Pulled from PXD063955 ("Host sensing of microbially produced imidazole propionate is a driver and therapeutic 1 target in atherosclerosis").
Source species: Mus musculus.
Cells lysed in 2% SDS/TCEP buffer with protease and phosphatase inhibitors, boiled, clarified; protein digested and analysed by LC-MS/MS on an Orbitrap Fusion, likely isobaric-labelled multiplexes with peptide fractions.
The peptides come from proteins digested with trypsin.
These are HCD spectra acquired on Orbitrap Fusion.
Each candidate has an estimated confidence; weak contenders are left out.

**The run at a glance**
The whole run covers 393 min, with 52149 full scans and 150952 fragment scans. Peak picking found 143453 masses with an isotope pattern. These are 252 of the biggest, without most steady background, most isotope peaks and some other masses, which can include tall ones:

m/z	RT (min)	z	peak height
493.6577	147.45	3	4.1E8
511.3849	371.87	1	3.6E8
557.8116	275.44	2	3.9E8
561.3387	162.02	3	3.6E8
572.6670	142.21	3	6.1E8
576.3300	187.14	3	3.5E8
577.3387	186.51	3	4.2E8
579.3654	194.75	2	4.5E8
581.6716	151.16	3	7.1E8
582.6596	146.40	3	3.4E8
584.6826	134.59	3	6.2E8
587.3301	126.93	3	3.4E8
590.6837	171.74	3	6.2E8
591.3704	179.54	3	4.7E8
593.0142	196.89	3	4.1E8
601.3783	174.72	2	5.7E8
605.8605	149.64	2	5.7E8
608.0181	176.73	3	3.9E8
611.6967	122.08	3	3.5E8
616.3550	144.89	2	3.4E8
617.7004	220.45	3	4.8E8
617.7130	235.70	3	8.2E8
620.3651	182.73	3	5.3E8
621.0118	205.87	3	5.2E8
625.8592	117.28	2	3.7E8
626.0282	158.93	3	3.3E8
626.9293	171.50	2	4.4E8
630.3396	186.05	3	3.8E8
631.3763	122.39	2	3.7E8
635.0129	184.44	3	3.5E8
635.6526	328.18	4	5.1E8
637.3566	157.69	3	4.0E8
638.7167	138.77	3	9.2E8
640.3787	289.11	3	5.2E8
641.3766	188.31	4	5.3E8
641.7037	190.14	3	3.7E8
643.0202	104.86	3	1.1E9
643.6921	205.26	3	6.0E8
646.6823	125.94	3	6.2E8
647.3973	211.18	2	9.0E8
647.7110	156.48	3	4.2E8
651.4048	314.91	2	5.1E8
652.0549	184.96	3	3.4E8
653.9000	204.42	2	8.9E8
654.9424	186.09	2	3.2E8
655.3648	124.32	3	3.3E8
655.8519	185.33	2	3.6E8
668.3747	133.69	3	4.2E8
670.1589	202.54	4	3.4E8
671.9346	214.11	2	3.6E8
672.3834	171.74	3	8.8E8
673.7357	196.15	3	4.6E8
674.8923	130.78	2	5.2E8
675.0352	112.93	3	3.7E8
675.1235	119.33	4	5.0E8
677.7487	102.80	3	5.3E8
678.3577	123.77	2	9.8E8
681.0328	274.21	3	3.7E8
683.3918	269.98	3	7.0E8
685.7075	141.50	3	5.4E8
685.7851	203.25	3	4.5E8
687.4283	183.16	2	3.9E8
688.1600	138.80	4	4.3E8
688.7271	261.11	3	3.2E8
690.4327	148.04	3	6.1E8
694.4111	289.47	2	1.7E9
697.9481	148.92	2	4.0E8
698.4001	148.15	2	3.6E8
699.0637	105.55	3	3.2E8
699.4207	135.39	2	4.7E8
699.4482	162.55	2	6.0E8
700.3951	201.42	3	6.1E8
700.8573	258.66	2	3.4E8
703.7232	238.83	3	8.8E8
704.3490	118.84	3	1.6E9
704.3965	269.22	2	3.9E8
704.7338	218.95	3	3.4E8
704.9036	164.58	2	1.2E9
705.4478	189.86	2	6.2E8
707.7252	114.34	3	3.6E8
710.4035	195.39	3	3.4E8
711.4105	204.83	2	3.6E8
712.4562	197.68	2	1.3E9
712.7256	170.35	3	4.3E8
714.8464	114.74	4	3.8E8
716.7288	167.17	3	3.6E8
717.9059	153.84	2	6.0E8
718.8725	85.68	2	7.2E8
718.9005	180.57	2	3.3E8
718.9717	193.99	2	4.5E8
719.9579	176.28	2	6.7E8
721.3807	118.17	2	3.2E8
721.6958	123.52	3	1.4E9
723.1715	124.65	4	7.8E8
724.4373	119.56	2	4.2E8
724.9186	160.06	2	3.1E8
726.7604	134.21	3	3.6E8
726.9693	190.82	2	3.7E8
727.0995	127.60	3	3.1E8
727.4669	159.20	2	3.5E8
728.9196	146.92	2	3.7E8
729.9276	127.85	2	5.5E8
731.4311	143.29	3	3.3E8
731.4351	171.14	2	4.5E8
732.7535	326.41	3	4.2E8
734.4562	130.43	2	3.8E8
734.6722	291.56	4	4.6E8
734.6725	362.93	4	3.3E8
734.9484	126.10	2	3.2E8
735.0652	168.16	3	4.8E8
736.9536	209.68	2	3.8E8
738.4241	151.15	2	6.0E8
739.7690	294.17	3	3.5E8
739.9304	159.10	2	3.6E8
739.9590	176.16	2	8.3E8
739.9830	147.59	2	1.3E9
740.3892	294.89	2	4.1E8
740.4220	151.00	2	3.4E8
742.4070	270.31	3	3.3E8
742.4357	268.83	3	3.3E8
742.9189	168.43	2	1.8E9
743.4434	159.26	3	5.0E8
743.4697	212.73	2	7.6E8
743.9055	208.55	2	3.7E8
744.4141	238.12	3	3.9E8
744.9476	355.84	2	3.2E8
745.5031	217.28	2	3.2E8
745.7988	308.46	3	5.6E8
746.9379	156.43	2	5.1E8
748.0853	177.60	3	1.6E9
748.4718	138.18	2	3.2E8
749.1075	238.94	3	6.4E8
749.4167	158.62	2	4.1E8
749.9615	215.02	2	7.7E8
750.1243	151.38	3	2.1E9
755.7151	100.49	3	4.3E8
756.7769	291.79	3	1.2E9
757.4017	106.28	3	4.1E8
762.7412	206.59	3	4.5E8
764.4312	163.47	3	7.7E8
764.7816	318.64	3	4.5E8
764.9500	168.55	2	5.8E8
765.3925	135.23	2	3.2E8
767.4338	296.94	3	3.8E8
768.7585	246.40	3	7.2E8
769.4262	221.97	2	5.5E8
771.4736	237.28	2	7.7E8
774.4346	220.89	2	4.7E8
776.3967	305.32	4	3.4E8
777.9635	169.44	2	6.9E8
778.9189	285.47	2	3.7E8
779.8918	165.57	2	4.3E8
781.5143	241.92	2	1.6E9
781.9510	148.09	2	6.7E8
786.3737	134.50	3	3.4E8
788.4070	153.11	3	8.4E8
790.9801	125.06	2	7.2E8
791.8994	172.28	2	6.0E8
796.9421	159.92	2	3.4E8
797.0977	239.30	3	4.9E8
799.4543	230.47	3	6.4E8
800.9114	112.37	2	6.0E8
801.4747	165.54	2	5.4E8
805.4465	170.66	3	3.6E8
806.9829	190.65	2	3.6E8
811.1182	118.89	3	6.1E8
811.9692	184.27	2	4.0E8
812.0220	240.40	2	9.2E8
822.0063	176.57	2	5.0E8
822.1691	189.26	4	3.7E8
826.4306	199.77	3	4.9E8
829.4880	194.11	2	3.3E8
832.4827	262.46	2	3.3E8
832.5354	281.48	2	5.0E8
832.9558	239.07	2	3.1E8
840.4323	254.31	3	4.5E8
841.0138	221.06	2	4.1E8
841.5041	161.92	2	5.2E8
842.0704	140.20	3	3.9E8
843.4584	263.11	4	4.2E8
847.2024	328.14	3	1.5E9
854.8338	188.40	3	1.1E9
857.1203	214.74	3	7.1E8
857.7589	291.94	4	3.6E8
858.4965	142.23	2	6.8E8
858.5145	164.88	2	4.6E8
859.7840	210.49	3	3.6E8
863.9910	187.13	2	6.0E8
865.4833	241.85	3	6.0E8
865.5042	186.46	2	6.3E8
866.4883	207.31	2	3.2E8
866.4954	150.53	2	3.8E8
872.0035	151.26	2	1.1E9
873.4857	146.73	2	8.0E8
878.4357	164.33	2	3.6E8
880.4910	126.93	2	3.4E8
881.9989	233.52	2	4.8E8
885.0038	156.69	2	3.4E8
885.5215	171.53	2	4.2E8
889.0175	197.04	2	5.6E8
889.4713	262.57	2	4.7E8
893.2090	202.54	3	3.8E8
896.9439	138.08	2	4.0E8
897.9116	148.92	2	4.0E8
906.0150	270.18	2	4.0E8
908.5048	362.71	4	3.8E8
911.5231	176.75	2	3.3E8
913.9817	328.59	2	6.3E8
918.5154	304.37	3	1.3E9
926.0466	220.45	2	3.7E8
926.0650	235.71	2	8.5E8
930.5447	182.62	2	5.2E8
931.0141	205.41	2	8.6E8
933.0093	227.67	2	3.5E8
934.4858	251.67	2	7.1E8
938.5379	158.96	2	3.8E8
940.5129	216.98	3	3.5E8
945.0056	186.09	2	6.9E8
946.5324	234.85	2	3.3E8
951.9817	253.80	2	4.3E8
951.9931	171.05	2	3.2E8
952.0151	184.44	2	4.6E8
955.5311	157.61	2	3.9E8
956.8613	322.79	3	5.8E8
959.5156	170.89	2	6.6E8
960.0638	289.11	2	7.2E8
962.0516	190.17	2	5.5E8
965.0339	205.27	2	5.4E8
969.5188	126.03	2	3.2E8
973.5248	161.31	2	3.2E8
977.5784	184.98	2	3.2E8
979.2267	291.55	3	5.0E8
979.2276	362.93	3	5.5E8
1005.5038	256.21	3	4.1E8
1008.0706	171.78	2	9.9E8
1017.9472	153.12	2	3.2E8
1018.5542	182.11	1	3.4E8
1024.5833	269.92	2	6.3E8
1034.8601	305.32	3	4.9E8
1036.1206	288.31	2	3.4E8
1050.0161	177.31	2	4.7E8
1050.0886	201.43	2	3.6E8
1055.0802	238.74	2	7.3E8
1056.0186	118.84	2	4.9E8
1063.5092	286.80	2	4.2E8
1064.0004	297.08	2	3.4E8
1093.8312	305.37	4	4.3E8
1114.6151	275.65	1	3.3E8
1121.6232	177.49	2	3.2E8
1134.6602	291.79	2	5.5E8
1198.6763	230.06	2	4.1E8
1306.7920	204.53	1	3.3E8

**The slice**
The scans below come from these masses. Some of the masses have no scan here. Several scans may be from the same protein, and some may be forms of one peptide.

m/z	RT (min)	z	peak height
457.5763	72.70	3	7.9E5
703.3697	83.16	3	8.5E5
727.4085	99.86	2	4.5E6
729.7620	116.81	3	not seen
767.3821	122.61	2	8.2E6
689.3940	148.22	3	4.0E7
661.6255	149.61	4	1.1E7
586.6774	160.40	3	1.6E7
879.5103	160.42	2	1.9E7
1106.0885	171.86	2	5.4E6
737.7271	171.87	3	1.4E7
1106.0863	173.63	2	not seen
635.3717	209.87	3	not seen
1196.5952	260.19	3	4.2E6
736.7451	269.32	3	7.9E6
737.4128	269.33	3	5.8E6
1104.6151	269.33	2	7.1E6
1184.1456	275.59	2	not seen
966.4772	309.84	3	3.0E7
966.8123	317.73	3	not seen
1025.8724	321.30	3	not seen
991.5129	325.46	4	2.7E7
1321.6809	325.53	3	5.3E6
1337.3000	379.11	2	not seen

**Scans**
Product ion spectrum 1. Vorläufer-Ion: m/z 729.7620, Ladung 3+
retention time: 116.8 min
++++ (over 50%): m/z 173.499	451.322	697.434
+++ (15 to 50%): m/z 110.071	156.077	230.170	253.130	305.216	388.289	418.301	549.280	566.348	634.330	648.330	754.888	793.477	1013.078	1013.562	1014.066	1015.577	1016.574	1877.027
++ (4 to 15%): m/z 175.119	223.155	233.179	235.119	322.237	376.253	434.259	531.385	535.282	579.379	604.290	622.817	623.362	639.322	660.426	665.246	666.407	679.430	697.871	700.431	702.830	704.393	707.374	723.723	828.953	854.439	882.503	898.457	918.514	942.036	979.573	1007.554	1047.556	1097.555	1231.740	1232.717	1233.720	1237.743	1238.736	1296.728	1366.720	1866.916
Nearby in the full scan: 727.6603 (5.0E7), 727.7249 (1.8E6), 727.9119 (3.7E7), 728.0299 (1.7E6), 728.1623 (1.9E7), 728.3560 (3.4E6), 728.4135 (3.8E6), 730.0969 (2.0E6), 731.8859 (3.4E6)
Matched peaks: tag ion 305.216; b_1 418.301; y_1 451.322; b_2 531.385; y_2 579.379; b_3 660.426; y_8 2+ 828.953; b_5 918.514; b_6 1047.556
Suggested sequence: [+304.2071]-LIEEEEEK[+304.2071]QK[+304.2071] [probable]

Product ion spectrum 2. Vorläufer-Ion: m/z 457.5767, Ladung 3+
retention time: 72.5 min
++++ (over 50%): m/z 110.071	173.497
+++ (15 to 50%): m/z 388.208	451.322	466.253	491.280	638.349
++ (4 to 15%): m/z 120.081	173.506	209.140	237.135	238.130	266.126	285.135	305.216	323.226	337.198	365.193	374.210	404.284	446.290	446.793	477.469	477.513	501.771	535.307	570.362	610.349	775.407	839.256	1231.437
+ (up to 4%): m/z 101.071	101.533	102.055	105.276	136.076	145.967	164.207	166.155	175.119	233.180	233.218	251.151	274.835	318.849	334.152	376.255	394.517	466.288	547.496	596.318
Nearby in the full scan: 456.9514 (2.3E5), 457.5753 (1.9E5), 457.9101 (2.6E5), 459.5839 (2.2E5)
Matched peaks: imm(H) 110.071; imm(F) 120.081; int HV-CO 209.140; int HV 237.135; int GAH 266.126; int FH 285.135; tag ion 305.216; int HVGA 365.193; b_1 376.255; b_4 2+ 388.208; b_6 2+ 466.253; b_2 491.280; b_7 2+ 501.771; y_6 596.318; a_3 610.349; b_3 638.349; b_4 775.407
Suggested sequence: [+304.2071]-ADFHVGAHVN [secure]

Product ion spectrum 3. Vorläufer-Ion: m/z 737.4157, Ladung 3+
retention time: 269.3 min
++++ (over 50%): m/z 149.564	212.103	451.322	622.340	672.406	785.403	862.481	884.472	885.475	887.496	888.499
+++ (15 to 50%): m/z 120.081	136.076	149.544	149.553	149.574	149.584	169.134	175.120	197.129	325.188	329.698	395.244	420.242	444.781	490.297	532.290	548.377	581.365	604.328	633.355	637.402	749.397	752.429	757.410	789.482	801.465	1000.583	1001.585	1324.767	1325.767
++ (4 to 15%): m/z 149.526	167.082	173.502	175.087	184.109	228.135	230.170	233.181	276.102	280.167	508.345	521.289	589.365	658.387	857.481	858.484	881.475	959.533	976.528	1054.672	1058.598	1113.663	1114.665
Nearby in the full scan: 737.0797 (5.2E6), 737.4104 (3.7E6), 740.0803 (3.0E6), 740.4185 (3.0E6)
Matched peaks: imm(Y) 136.076; y_1 175.120; int PNL 325.188; b_1 420.242; b_2 521.289; b_3-H2O 604.328; b_3 622.340; y_6 672.406; a_4 757.410; b_4 785.403; b_5 884.472; b_5 13C 885.475; y_8 887.496; y_8 13C 888.499; y_9 1000.583; y_9 13C 1001.585; y_10 1113.663; y_10 13C 1114.665; y_12 1324.767; y_12 13C 1325.767
Suggested sequence: [+304.2071]-DTTYVPNLLSQPSSLIR as its M+2 isotope [secure]

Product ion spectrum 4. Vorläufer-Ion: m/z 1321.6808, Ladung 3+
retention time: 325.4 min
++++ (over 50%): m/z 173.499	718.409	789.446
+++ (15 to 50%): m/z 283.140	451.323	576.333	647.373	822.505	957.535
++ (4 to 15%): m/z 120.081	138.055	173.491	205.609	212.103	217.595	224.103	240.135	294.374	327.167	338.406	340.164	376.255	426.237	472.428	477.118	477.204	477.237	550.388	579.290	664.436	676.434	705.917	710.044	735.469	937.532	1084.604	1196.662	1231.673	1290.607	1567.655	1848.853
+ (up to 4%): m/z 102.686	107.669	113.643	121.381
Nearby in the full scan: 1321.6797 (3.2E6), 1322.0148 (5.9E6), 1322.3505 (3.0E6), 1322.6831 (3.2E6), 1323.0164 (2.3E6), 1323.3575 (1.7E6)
Matched peaks: imm(F) 120.081; int GPG 212.103; int AAP 240.135; int PGQ 283.140; int PTQ 327.167; int GPGQ 340.164; b_1 376.255; int PTQV 426.237; y_1 451.323; y_2 550.388; b_3 576.333; b_4 647.373; y_3 664.436; b_5 718.409; y_4 735.469; b_6 789.446; y_5 822.505; y_6 937.532; b_8 957.535; y_7 1084.604; b_11 1196.662; y_8 1231.673
Suggested sequence: [+304.2071]-AEAAAAPAPAAGPGQMSFTFASPTQVFFDSANVK[+304.2071] [probable]

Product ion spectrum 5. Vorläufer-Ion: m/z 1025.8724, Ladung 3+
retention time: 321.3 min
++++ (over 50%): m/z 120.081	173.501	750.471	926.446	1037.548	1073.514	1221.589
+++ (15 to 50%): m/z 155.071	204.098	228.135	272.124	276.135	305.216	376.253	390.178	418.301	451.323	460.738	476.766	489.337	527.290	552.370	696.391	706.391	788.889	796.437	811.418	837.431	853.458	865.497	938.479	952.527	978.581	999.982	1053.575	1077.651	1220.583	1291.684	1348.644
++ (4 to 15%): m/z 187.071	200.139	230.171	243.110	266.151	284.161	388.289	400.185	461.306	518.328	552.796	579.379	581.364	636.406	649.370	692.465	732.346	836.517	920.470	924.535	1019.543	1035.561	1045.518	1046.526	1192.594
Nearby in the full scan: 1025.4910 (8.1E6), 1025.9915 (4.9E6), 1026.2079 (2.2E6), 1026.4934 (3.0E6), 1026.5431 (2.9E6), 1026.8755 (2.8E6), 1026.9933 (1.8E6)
Matched peaks: imm(F) 120.081; tag ion 305.216; b_1 376.253; int DGNL 400.185; y_1 451.323; b_2 489.337; y_2 552.370; b_3 636.406; y_4 750.471; b_4 796.437; b_5 853.458; y_5 865.497; a_6 924.535; b_6 952.527; y_6 978.581; b_7-H2O 1035.561; b_7 1053.575; y_7 1077.651
Suggested sequence: [+304.2071]-ALFC[+57.0215]GVTC[+57.0215]ALDSDGNLVLDPTTK[+304.2071] [secure]

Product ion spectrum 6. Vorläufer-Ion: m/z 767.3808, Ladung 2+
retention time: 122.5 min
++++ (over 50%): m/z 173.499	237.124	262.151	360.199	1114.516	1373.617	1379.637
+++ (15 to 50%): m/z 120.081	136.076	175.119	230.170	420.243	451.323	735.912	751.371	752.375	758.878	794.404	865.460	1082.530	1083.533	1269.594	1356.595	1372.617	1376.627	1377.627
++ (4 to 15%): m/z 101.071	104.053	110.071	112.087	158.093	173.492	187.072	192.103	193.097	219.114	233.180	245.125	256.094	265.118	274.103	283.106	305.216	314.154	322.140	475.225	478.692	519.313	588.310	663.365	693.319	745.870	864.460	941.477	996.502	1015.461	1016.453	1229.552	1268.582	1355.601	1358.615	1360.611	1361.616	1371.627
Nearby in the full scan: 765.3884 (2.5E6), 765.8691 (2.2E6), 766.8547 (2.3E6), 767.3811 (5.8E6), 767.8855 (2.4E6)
Matched peaks: imm(M) 104.053; imm(R-NH3) 112.087; imm(F) 120.081; y_1-NH3 158.093; y_1 175.119; y_2-NH3 245.125; y_2 262.151; tag ion 305.216; b_1 420.243; b_2 519.313; b_4 663.365; precursor-NH3 2+ 758.878; b_5 794.404; b_6 941.477; y_9 1015.461; y_10 1114.516
Suggested sequence: [+304.2071]-DVSGMFTTESR [secure]

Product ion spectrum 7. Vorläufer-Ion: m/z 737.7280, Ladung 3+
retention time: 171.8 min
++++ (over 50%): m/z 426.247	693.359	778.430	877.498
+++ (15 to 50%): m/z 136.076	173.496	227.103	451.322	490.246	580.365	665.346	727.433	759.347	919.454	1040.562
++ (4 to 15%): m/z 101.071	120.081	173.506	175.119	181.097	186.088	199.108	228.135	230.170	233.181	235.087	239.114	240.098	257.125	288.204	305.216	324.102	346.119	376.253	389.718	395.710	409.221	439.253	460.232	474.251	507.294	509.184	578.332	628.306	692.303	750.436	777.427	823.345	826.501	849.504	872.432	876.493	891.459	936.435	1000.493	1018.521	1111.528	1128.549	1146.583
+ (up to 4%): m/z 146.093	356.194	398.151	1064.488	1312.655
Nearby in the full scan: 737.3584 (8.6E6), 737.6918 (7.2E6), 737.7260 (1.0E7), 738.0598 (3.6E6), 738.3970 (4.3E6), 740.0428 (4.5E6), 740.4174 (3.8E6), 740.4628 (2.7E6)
Matched peaks: imm(Q) 101.071; imm(F) 120.081; imm(Y) 136.076; tag ion 305.216; int C[+57.0215]GQ 346.119; y_1 451.322; int YC[+57.0215]GQ 509.184; y_2 580.365; b_4 665.346; y_3 727.433; a_5 750.436; b_5 778.430; y_4 826.501; a_6 849.504; b_6 877.498; b_7 1040.562
Suggested sequence: [+304.2071]-SSGEIVYC[+57.0215]GQVFEK[+304.2071] [secure]
Looks chimeric with: [+304.2071]-AMADPEVQQIMSDPAM[+15.9949]R (3+), giving y_1 175.119; y_4 490.246; b_2 507.294; b_3 578.332; y_6 692.303; b_4 693.359; y_7 823.345; b_6 919.454; y_8 936.435; b_7 1018.521; y_9 1064.488; b_8 1146.583

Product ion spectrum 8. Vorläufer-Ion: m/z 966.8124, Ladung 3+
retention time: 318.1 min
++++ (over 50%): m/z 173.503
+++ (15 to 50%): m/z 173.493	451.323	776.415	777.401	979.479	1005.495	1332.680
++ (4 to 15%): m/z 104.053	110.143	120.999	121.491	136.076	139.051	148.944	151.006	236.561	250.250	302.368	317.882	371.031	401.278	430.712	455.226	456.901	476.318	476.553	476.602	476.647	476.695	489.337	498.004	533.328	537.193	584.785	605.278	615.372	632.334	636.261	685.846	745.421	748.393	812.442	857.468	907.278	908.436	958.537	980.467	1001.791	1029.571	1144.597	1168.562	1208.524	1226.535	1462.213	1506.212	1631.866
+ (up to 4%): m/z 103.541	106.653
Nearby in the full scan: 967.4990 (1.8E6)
Matched peaks: imm(M) 104.053; b_2 533.328; y_5 632.334; y_6 745.421; b_4 777.401; b_5 908.436; y_8 958.537; b_6 979.479; y_9 1029.571; y_10 1144.597; b_8-H2O 1208.524; b_8 1226.535; y_12 1332.680
Suggested sequence: [+304.2071]-LN[+0.9840]EDMAC[+57.0215]SVAGITSDANVLTNELR [probable]

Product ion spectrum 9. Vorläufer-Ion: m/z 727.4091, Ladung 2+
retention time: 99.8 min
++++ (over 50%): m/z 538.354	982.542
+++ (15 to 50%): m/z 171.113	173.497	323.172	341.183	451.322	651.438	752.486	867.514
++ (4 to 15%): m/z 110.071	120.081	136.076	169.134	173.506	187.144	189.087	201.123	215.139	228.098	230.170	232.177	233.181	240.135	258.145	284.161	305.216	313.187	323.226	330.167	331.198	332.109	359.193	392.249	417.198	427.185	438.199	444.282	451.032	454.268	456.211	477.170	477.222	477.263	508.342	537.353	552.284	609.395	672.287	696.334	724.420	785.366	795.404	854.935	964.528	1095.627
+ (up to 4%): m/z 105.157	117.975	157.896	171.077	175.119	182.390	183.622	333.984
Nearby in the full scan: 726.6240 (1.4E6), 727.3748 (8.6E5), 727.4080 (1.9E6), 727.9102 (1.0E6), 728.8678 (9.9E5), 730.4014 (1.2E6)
Matched peaks: int ST-H2O 171.077; b_2 171.113; int TI-CO 187.144; int ST 189.087; int IS 201.123; int TI 215.139; b_3-H2O 240.135; b_3 258.145; tag ion 305.216; int TID 330.167; a_4 331.198; int DDT 332.109; b_4-H2O 341.183; b_4 359.193; int STID 417.198; y_1 451.322; b_5-H2O 454.268; y_2 538.354; y_3 651.438; y_4 752.486; b_8-H2O 785.366; y_5 867.514; y_6-H2O 964.528; y_6 982.542; y_7 1095.627
Suggested sequence: IGSTIDDTISK[+304.2071] [secure]

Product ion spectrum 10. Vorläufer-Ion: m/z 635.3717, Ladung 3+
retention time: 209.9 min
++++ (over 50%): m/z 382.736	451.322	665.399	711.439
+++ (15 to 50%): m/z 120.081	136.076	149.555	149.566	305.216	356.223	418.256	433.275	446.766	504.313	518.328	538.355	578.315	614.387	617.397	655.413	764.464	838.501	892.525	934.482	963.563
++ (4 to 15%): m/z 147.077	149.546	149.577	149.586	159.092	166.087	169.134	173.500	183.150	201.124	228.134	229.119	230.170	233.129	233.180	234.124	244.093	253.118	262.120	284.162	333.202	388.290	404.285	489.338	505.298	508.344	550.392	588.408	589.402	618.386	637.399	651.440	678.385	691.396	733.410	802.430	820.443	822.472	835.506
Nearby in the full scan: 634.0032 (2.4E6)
Matched peaks: none
Suggested sequence: none found
Several fragments fit a peptide of similar m/z: [+304.2071]-VNFVAGAVEPYK[+304.2071] (3+), giving y_1 451.322; b_2 518.328; y_2 614.387; b_3 665.399; y_3 711.439; b_4 764.464; b_5 835.506; b_6 892.525; b_7 963.563

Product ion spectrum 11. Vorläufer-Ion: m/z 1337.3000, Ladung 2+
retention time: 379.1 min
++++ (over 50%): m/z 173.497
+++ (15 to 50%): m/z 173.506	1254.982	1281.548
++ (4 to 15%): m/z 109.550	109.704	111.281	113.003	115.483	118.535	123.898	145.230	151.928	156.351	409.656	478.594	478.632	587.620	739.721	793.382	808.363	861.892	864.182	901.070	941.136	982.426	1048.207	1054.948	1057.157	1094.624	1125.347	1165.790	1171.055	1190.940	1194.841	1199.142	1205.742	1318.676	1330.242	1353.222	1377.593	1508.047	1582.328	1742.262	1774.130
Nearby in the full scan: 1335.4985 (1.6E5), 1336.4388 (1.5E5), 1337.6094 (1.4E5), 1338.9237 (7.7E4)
Matched peaks: none
Suggested sequence: not identified

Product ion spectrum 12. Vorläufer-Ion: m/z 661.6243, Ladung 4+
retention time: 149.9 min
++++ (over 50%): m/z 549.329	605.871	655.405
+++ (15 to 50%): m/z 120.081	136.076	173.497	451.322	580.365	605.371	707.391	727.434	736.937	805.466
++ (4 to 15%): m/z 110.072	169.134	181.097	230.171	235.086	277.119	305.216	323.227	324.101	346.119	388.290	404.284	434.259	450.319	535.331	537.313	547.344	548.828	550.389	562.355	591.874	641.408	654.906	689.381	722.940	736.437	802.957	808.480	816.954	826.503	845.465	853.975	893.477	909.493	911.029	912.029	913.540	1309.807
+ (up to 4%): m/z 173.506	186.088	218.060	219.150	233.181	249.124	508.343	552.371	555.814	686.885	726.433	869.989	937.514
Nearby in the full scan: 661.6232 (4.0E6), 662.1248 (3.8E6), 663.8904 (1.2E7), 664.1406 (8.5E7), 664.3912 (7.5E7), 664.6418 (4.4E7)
Compared with scan 7, this peptide measures about 432.31 Da heavier. Recurring here: scan 7's y_1, y_2, y_3 and y_4. Shifted by that mass: that scan's b_6 to 1309.807 (b_7 here).
Matched peaks: imm(F) 120.081; imm(Y) 136.076; int GQ 186.088; int C[+57.0215]G 218.060; int FE-CO 249.124; int FE 277.119; tag ion 305.216; int YC[+57.0215] 324.101; int C[+57.0215]GQ 346.119; y_1 451.322; b_5 2+ 549.329; y_2-H2O 562.355; y_2 580.365; b_6 2+ 605.871; b_7 2+ 655.405; y_3 727.434; b_8 2+ 736.937; b_9 2+ 816.954; y_4 826.503; b_10 2+ 845.465; b_11 2+ 909.493; b_7 1309.807
Suggested sequence: [+304.2071]-K[+304.2071]SSGEIVYC[+57.0215]GQVFEK[+304.2071] [secure]

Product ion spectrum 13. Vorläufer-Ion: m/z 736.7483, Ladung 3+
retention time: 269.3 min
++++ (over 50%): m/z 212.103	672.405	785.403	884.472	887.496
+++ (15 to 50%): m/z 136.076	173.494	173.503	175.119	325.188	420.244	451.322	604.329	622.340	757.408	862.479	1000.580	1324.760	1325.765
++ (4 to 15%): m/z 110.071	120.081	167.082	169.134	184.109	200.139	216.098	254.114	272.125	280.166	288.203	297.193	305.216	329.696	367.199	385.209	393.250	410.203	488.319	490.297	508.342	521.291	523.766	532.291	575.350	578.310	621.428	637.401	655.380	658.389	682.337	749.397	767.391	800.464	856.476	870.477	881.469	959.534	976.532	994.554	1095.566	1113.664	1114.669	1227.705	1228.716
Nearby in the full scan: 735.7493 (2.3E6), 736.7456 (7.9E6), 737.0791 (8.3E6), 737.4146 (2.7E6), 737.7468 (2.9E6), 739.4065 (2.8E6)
Matched peaks: imm(Y) 136.076; y_1 175.119; int PN-CO 184.109; int PN 212.103; int SQ 216.098; int PSS-H2O 254.114; int PSS 272.125; y_2 288.203; tag ion 305.216; int PNL 325.188; int PSSL 385.209; b_1 420.244; y_4 488.319; b_2 521.291; y_5 575.350; b_3-H2O 604.329; b_3 622.340; y_6-NH3 655.380; y_6 672.405; a_4 757.408; b_4-H2O 767.391; b_4 785.403; y_7 800.464; a_5 856.476; y_8-NH3 870.477; b_5 884.472; y_8 887.496; y_9 1000.580; b_7 1095.566; y_10 1113.664; y_10 13C 1114.669; y_11 1227.705; y_11 13C 1228.716; y_12 1324.760; y_12 13C 1325.765
Suggested sequence: [+304.2071]-DTTYVPNLLSQPSSLIR [secure]

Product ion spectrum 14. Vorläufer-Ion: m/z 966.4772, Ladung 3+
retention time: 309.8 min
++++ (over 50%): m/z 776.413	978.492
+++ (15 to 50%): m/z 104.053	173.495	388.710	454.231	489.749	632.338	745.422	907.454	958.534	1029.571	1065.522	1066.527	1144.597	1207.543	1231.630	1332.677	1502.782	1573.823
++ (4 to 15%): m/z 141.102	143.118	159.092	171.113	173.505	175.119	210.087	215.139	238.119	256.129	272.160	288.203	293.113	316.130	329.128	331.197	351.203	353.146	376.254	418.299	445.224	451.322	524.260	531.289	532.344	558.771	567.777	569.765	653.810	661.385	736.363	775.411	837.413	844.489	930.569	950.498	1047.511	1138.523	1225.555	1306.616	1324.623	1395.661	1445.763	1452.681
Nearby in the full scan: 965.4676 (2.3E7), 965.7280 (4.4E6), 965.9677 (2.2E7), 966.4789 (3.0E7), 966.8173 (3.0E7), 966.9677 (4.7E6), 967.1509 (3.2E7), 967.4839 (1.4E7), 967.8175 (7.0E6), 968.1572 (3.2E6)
Relative to scan 8, this peptide measures about 1.01 Da lighter. The peaks in common include scan 8's y_5, y_6, y_8, y_9, y_10 and y_12. Moved by the same mass: scan 8's b_4 to 776.413, b_6 to 978.492, b_8 to 1225.555.
Matched peaks: imm(M) 104.053; int VA-CO 143.118; int VA 171.113; y_1 175.119; int IT 215.139; int GIT 272.160; y_2 288.203; b_1 418.299; y_4 531.289; b_2 532.344; y_5 632.338; b_3 661.385; y_6 745.422; b_4 776.413; y_7 844.489; b_5 907.454; a_6 950.498; y_8 958.534; b_6 978.492; y_9 1029.571; b_7 1138.523; y_10 1144.597; b_8-H2O 1207.543; b_8 1225.555; y_11 1231.630; b_9-H2O 1306.616; b_9 1324.623; y_12 1332.677; b_10 1395.661; y_13 1445.763; b_11 1452.681; y_14 1502.782; y_15 1573.823
Suggested sequence: [+304.2071]-LNEDMAC[+57.0215]SVAGITSDANVLTNELR [probable]

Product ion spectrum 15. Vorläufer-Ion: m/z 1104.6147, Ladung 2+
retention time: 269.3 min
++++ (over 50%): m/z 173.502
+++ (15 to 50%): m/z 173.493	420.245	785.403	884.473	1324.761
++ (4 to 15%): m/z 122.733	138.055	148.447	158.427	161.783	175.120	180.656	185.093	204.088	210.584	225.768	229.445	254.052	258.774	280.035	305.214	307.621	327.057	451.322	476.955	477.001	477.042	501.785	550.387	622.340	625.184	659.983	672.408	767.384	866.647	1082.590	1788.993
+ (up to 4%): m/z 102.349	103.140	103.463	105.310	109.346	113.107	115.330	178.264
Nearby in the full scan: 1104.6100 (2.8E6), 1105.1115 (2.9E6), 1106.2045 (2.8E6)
The same neutral mass as scan 13, in a different charge state and at about the same time. Recurring here: scan 13's b_1, b_3, b_4, b_5, y_1, y_6 and y_12.
Matched peaks: y_1 175.120; tag ion 305.214; b_1 420.245; b_3 622.340; y_6 672.408; b_4 785.403; b_5 884.473; y_12 1324.761; y_16 1788.993
Suggested sequence: [+304.2071]-DTTYVPNLLSQPSSLIR [probable]

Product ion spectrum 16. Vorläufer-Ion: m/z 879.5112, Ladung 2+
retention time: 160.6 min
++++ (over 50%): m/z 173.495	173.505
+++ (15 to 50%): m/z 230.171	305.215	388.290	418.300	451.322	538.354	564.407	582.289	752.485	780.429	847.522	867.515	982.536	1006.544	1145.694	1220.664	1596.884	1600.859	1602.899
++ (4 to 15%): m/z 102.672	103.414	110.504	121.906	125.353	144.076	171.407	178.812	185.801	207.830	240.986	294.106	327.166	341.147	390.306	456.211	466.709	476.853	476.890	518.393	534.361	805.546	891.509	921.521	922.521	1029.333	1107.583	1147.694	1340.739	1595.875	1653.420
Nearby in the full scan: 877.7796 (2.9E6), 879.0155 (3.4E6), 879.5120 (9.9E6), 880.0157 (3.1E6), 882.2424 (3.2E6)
Against scan 9, the neutral mass is about 304.20 Da heavier. Recurring here: scan 9's y_1, y_2, y_4, y_5 and y_6.
Matched peaks: tag ion 305.215; a_1 390.306; b_1 418.300; y_1 451.322; a_3 534.361; y_2 538.354; y_4 752.485; y_5 867.515; b_6 891.509; y_6 982.536; b_7 1006.544; b_8 1107.583; b_9 1220.664; y_10 1340.739
Suggested sequence: [+304.2071]-IGSTIDDTISK[+304.2071] [secure]

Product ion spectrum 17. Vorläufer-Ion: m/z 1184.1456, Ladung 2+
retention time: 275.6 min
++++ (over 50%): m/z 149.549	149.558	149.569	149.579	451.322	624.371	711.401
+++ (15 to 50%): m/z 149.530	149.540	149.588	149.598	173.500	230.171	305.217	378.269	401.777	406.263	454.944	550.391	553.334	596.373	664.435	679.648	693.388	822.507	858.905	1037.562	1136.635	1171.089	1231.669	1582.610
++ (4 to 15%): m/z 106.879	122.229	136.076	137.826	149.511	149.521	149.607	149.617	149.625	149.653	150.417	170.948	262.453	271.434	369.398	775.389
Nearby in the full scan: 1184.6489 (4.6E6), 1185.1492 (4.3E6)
Against scan 4, the neutral mass is about 1595.74 Da lighter. Shared peaks include scan 4's y_1, y_2, y_3, y_5 and y_8.
Matched peaks: tag ion 305.217; a_1 378.269; b_1 406.263; y_1 451.322; y_2 550.391; b_2 553.334; a_3 596.373; b_3 624.371; y_3 664.435; b_4-H2O 693.388; b_4 711.401; y_5 822.507; b_7 1037.562; b_8 1136.635; y_8 1231.669
Suggested sequence: [+304.2071]-TFASPTQVFFDSANVK[+304.2071] [secure]

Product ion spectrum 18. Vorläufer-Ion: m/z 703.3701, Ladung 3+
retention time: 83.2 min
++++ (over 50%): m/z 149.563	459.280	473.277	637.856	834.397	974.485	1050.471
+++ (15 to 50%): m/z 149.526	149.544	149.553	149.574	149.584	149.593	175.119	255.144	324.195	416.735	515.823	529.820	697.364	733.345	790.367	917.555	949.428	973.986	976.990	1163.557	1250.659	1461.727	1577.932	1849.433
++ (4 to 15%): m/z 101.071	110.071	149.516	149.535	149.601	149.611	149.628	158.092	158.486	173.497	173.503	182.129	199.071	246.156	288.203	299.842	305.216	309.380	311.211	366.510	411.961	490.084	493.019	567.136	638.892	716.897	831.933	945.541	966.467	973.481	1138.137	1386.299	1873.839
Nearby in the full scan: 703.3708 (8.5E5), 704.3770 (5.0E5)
Matched peaks: y_1-NH3 158.092; y_1 175.119; y_2-NH3 255.144; tag ion 305.216; b_3 2+ 324.195; b_5 2+ 416.735; b_6 2+ 473.277; b_7 2+ 529.820; b_9 2+ 637.856; precursor-H2O 3+ 697.364; b_11 2+ 716.897; y_7 733.345; b_13 2+ 831.933; y_8 834.397; a_6 917.555; b_6 945.541; y_9 949.428; y_10 1050.471; y_11 1163.557; y_14 1461.727
Suggested sequence: [+304.2071]-RADANLLTDTGTESSPR [secure]

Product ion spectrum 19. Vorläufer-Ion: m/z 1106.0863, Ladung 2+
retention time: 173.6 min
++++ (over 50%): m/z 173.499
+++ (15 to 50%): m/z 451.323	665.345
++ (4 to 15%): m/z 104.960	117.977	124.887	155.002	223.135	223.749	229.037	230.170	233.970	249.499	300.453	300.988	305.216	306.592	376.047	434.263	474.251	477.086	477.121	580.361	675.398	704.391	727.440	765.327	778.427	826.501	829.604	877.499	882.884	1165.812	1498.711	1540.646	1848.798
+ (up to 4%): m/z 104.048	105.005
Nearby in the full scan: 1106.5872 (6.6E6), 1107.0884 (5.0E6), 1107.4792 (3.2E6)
The same neutral mass as scan 7, in a different charge state, but 2 min later. Recurring here: scan 7's b_4, b_5, b_6, y_1, y_2, y_3 and y_4.
Matched peaks: tag ion 305.216; y_1 451.323; y_2 580.361; b_4 665.345; y_3 727.440; b_5 778.427; y_4 826.501; b_6 877.499
Suggested sequence: [+304.2071]-SSGEIVYC[+57.0215]GQVFEK[+304.2071] [secure]

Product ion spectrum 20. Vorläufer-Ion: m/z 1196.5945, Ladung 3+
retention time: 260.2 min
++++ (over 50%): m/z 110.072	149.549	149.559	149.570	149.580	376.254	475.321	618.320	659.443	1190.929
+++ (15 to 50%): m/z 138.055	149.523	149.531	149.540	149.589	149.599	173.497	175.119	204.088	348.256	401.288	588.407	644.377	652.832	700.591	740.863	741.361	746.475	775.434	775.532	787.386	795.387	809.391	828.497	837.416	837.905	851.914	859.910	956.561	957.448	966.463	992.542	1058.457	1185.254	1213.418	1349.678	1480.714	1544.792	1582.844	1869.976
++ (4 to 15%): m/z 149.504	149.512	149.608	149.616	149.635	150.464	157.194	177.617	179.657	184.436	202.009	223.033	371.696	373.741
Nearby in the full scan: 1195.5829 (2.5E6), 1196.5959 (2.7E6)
Matched peaks: imm(H) 110.072; y_1 175.119; a_1 348.256; b_1 376.254; y_3 401.288; b_2 475.321; b_3 588.407; y_5 644.377; b_4 659.443; b_5 746.475; b_12 2+ 809.391; y_7 828.497; b_13 2+ 859.910; y_8 956.561; b_15-NH3 2+ 957.448; b_7 992.542; precursor-NH3 3+ 1190.929; b_10 1349.678; b_11 1480.714; y_18 1869.976
Suggested sequence: [+304.2071]-AVLASMDNENMHTPDIGGQGTTSQAIQDIIR [secure]

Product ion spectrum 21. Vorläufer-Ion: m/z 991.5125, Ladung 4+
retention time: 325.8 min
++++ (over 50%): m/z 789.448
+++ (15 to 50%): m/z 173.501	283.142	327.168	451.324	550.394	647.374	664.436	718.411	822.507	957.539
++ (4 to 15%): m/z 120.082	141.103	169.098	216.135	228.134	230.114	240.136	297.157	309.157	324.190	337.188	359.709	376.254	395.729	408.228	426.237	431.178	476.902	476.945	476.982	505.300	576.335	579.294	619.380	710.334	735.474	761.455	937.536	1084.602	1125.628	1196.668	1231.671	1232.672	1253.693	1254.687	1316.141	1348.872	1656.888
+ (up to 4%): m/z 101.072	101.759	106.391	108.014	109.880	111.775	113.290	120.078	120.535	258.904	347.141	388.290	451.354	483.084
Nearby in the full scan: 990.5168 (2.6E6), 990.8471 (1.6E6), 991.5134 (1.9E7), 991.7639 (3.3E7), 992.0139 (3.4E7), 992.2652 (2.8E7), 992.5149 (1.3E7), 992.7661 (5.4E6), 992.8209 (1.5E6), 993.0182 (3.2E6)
Same neutral mass as scan 4, at another charge and at about the same time. The peaks in common include scan 4's y_1, y_2, y_3, y_4, y_5, y_6, y_7 and y_8.
Matched peaks: imm(Q) 101.072; imm(F) 120.082; int AP-CO 141.103; int AP 169.098; int QV 228.134; int TQ 230.114; int AAP 240.136; int PGQ 283.142; int PAAG 297.157; int PTQ-H2O 309.157; int PTQ 327.168; int APAP 337.188; int QMS 347.141; b_1 376.254; int PAPAA 408.228; int PTQV 426.237; y_1 451.324; b_2 505.300; y_2 550.394; b_3 576.335; a_4 619.380; b_4 647.374; y_3 664.436; b_5 718.411; y_4 735.474; a_6 761.455; b_6 789.448; y_5 822.507; y_6 937.536; b_8 957.539; y_7 1084.602; b_10 1125.628; b_11 1196.668; y_8 1231.671; y_8 13C 1232.672; b_12 1253.693; b_12 13C 1254.687
Suggested sequence: [+304.2071]-AEAAAAPAPAAGPGQMSFTFASPTQVFFDSANVK[+304.2071] [secure]

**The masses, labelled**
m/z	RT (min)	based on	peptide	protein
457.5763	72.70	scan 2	[+304.2071]-ADFHVGAHVN	Cpsf1
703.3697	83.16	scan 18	[+304.2071]-RADANLLTDTGTESSPR	Exosc5
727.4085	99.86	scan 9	IGSTIDDTISK[+304.2071]	Clint1
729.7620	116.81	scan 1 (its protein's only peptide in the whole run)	[+304.2071]-LIEEEEEK[+304.2071]QK[+304.2071]	Nol10 (rests on one peptide)
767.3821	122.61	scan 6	[+304.2071]-DVSGMFTTESR	Cpsf1
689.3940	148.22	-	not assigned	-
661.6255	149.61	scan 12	[+304.2071]-K[+304.2071]SSGEIVYC[+57.0215]GQVFEK[+304.2071]	Rpl18a
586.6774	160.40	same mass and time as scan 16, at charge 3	[+304.2071]-IGSTIDDTISK[+304.2071]	Clint1
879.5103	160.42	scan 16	[+304.2071]-IGSTIDDTISK[+304.2071]	Clint1
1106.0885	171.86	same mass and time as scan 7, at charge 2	[+304.2071]-SSGEIVYC[+57.0215]GQVFEK[+304.2071]	Rpl18a
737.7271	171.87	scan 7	[+304.2071]-SSGEIVYC[+57.0215]GQVFEK[+304.2071]	Rpl18a
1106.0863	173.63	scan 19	[+304.2071]-SSGEIVYC[+57.0215]GQVFEK[+304.2071]	Rpl18a
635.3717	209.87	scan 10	not assigned	-
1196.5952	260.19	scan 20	[+304.2071]-AVLASMDNENMHTPDIGGQGTTSQAIQDIIR	Idh3g
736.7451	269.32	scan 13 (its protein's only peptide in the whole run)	[+304.2071]-DTTYVPNLLSQPSSLIR	Aen (rests on one peptide)
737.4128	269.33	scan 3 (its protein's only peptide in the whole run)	[+304.2071]-DTTYVPNLLSQPSSLIR as its M+2 isotope	Aen (rests on one peptide)
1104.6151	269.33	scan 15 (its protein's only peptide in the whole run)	[+304.2071]-DTTYVPNLLSQPSSLIR	Aen (rests on one peptide)
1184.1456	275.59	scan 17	[+304.2071]-TFASPTQVFFDSANVK[+304.2071]	Atp5f1d
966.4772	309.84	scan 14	[+304.2071]-LNEDMAC[+57.0215]SVAGITSDANVLTNELR	Psma4
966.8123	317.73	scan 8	[+304.2071]-LN[+0.9840]EDMAC[+57.0215]SVAGITSDANVLTNELR	Psma4
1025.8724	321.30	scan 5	[+304.2071]-ALFC[+57.0215]GVTC[+57.0215]ALDSDGNLVLDPTTK[+304.2071]	Exosc5
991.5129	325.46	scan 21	[+304.2071]-AEAAAAPAPAAGPGQMSFTFASPTQVFFDSANVK[+304.2071]	Atp5f1d
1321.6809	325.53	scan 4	[+304.2071]-AEAAAAPAPAAGPGQMSFTFASPTQVFFDSANVK[+304.2071]	Atp5f1d
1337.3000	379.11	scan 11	not assigned	-

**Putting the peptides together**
- Scans 2 and 6: 2 peptides of Cleavage and polyadenylation specificity factor subunit 1 (Cpsf1, Q9EPU4). These scans cover residues 701-711 and 1298-1307 of its 1441 residues.
- Scans 4, 17 and 21: 2 peptides of ATP synthase F(1) complex subunit delta, mitochondrial (Atp5f1d, Q9D3D9). These scans cover residues 23-56 of its 168 residues.
- Scans 5 and 18: 2 peptides of Exosome complex component RRP46 (Exosc5, Q9CRA8). These scans cover residues 6-22 and 150-172 of its 235 residues.
- Scans 7, 12 and 19: 2 peptides of Large ribosomal subunit protein eL20 (Rpl18a, P62717). These scans cover residues 56-70 of its 176 residues.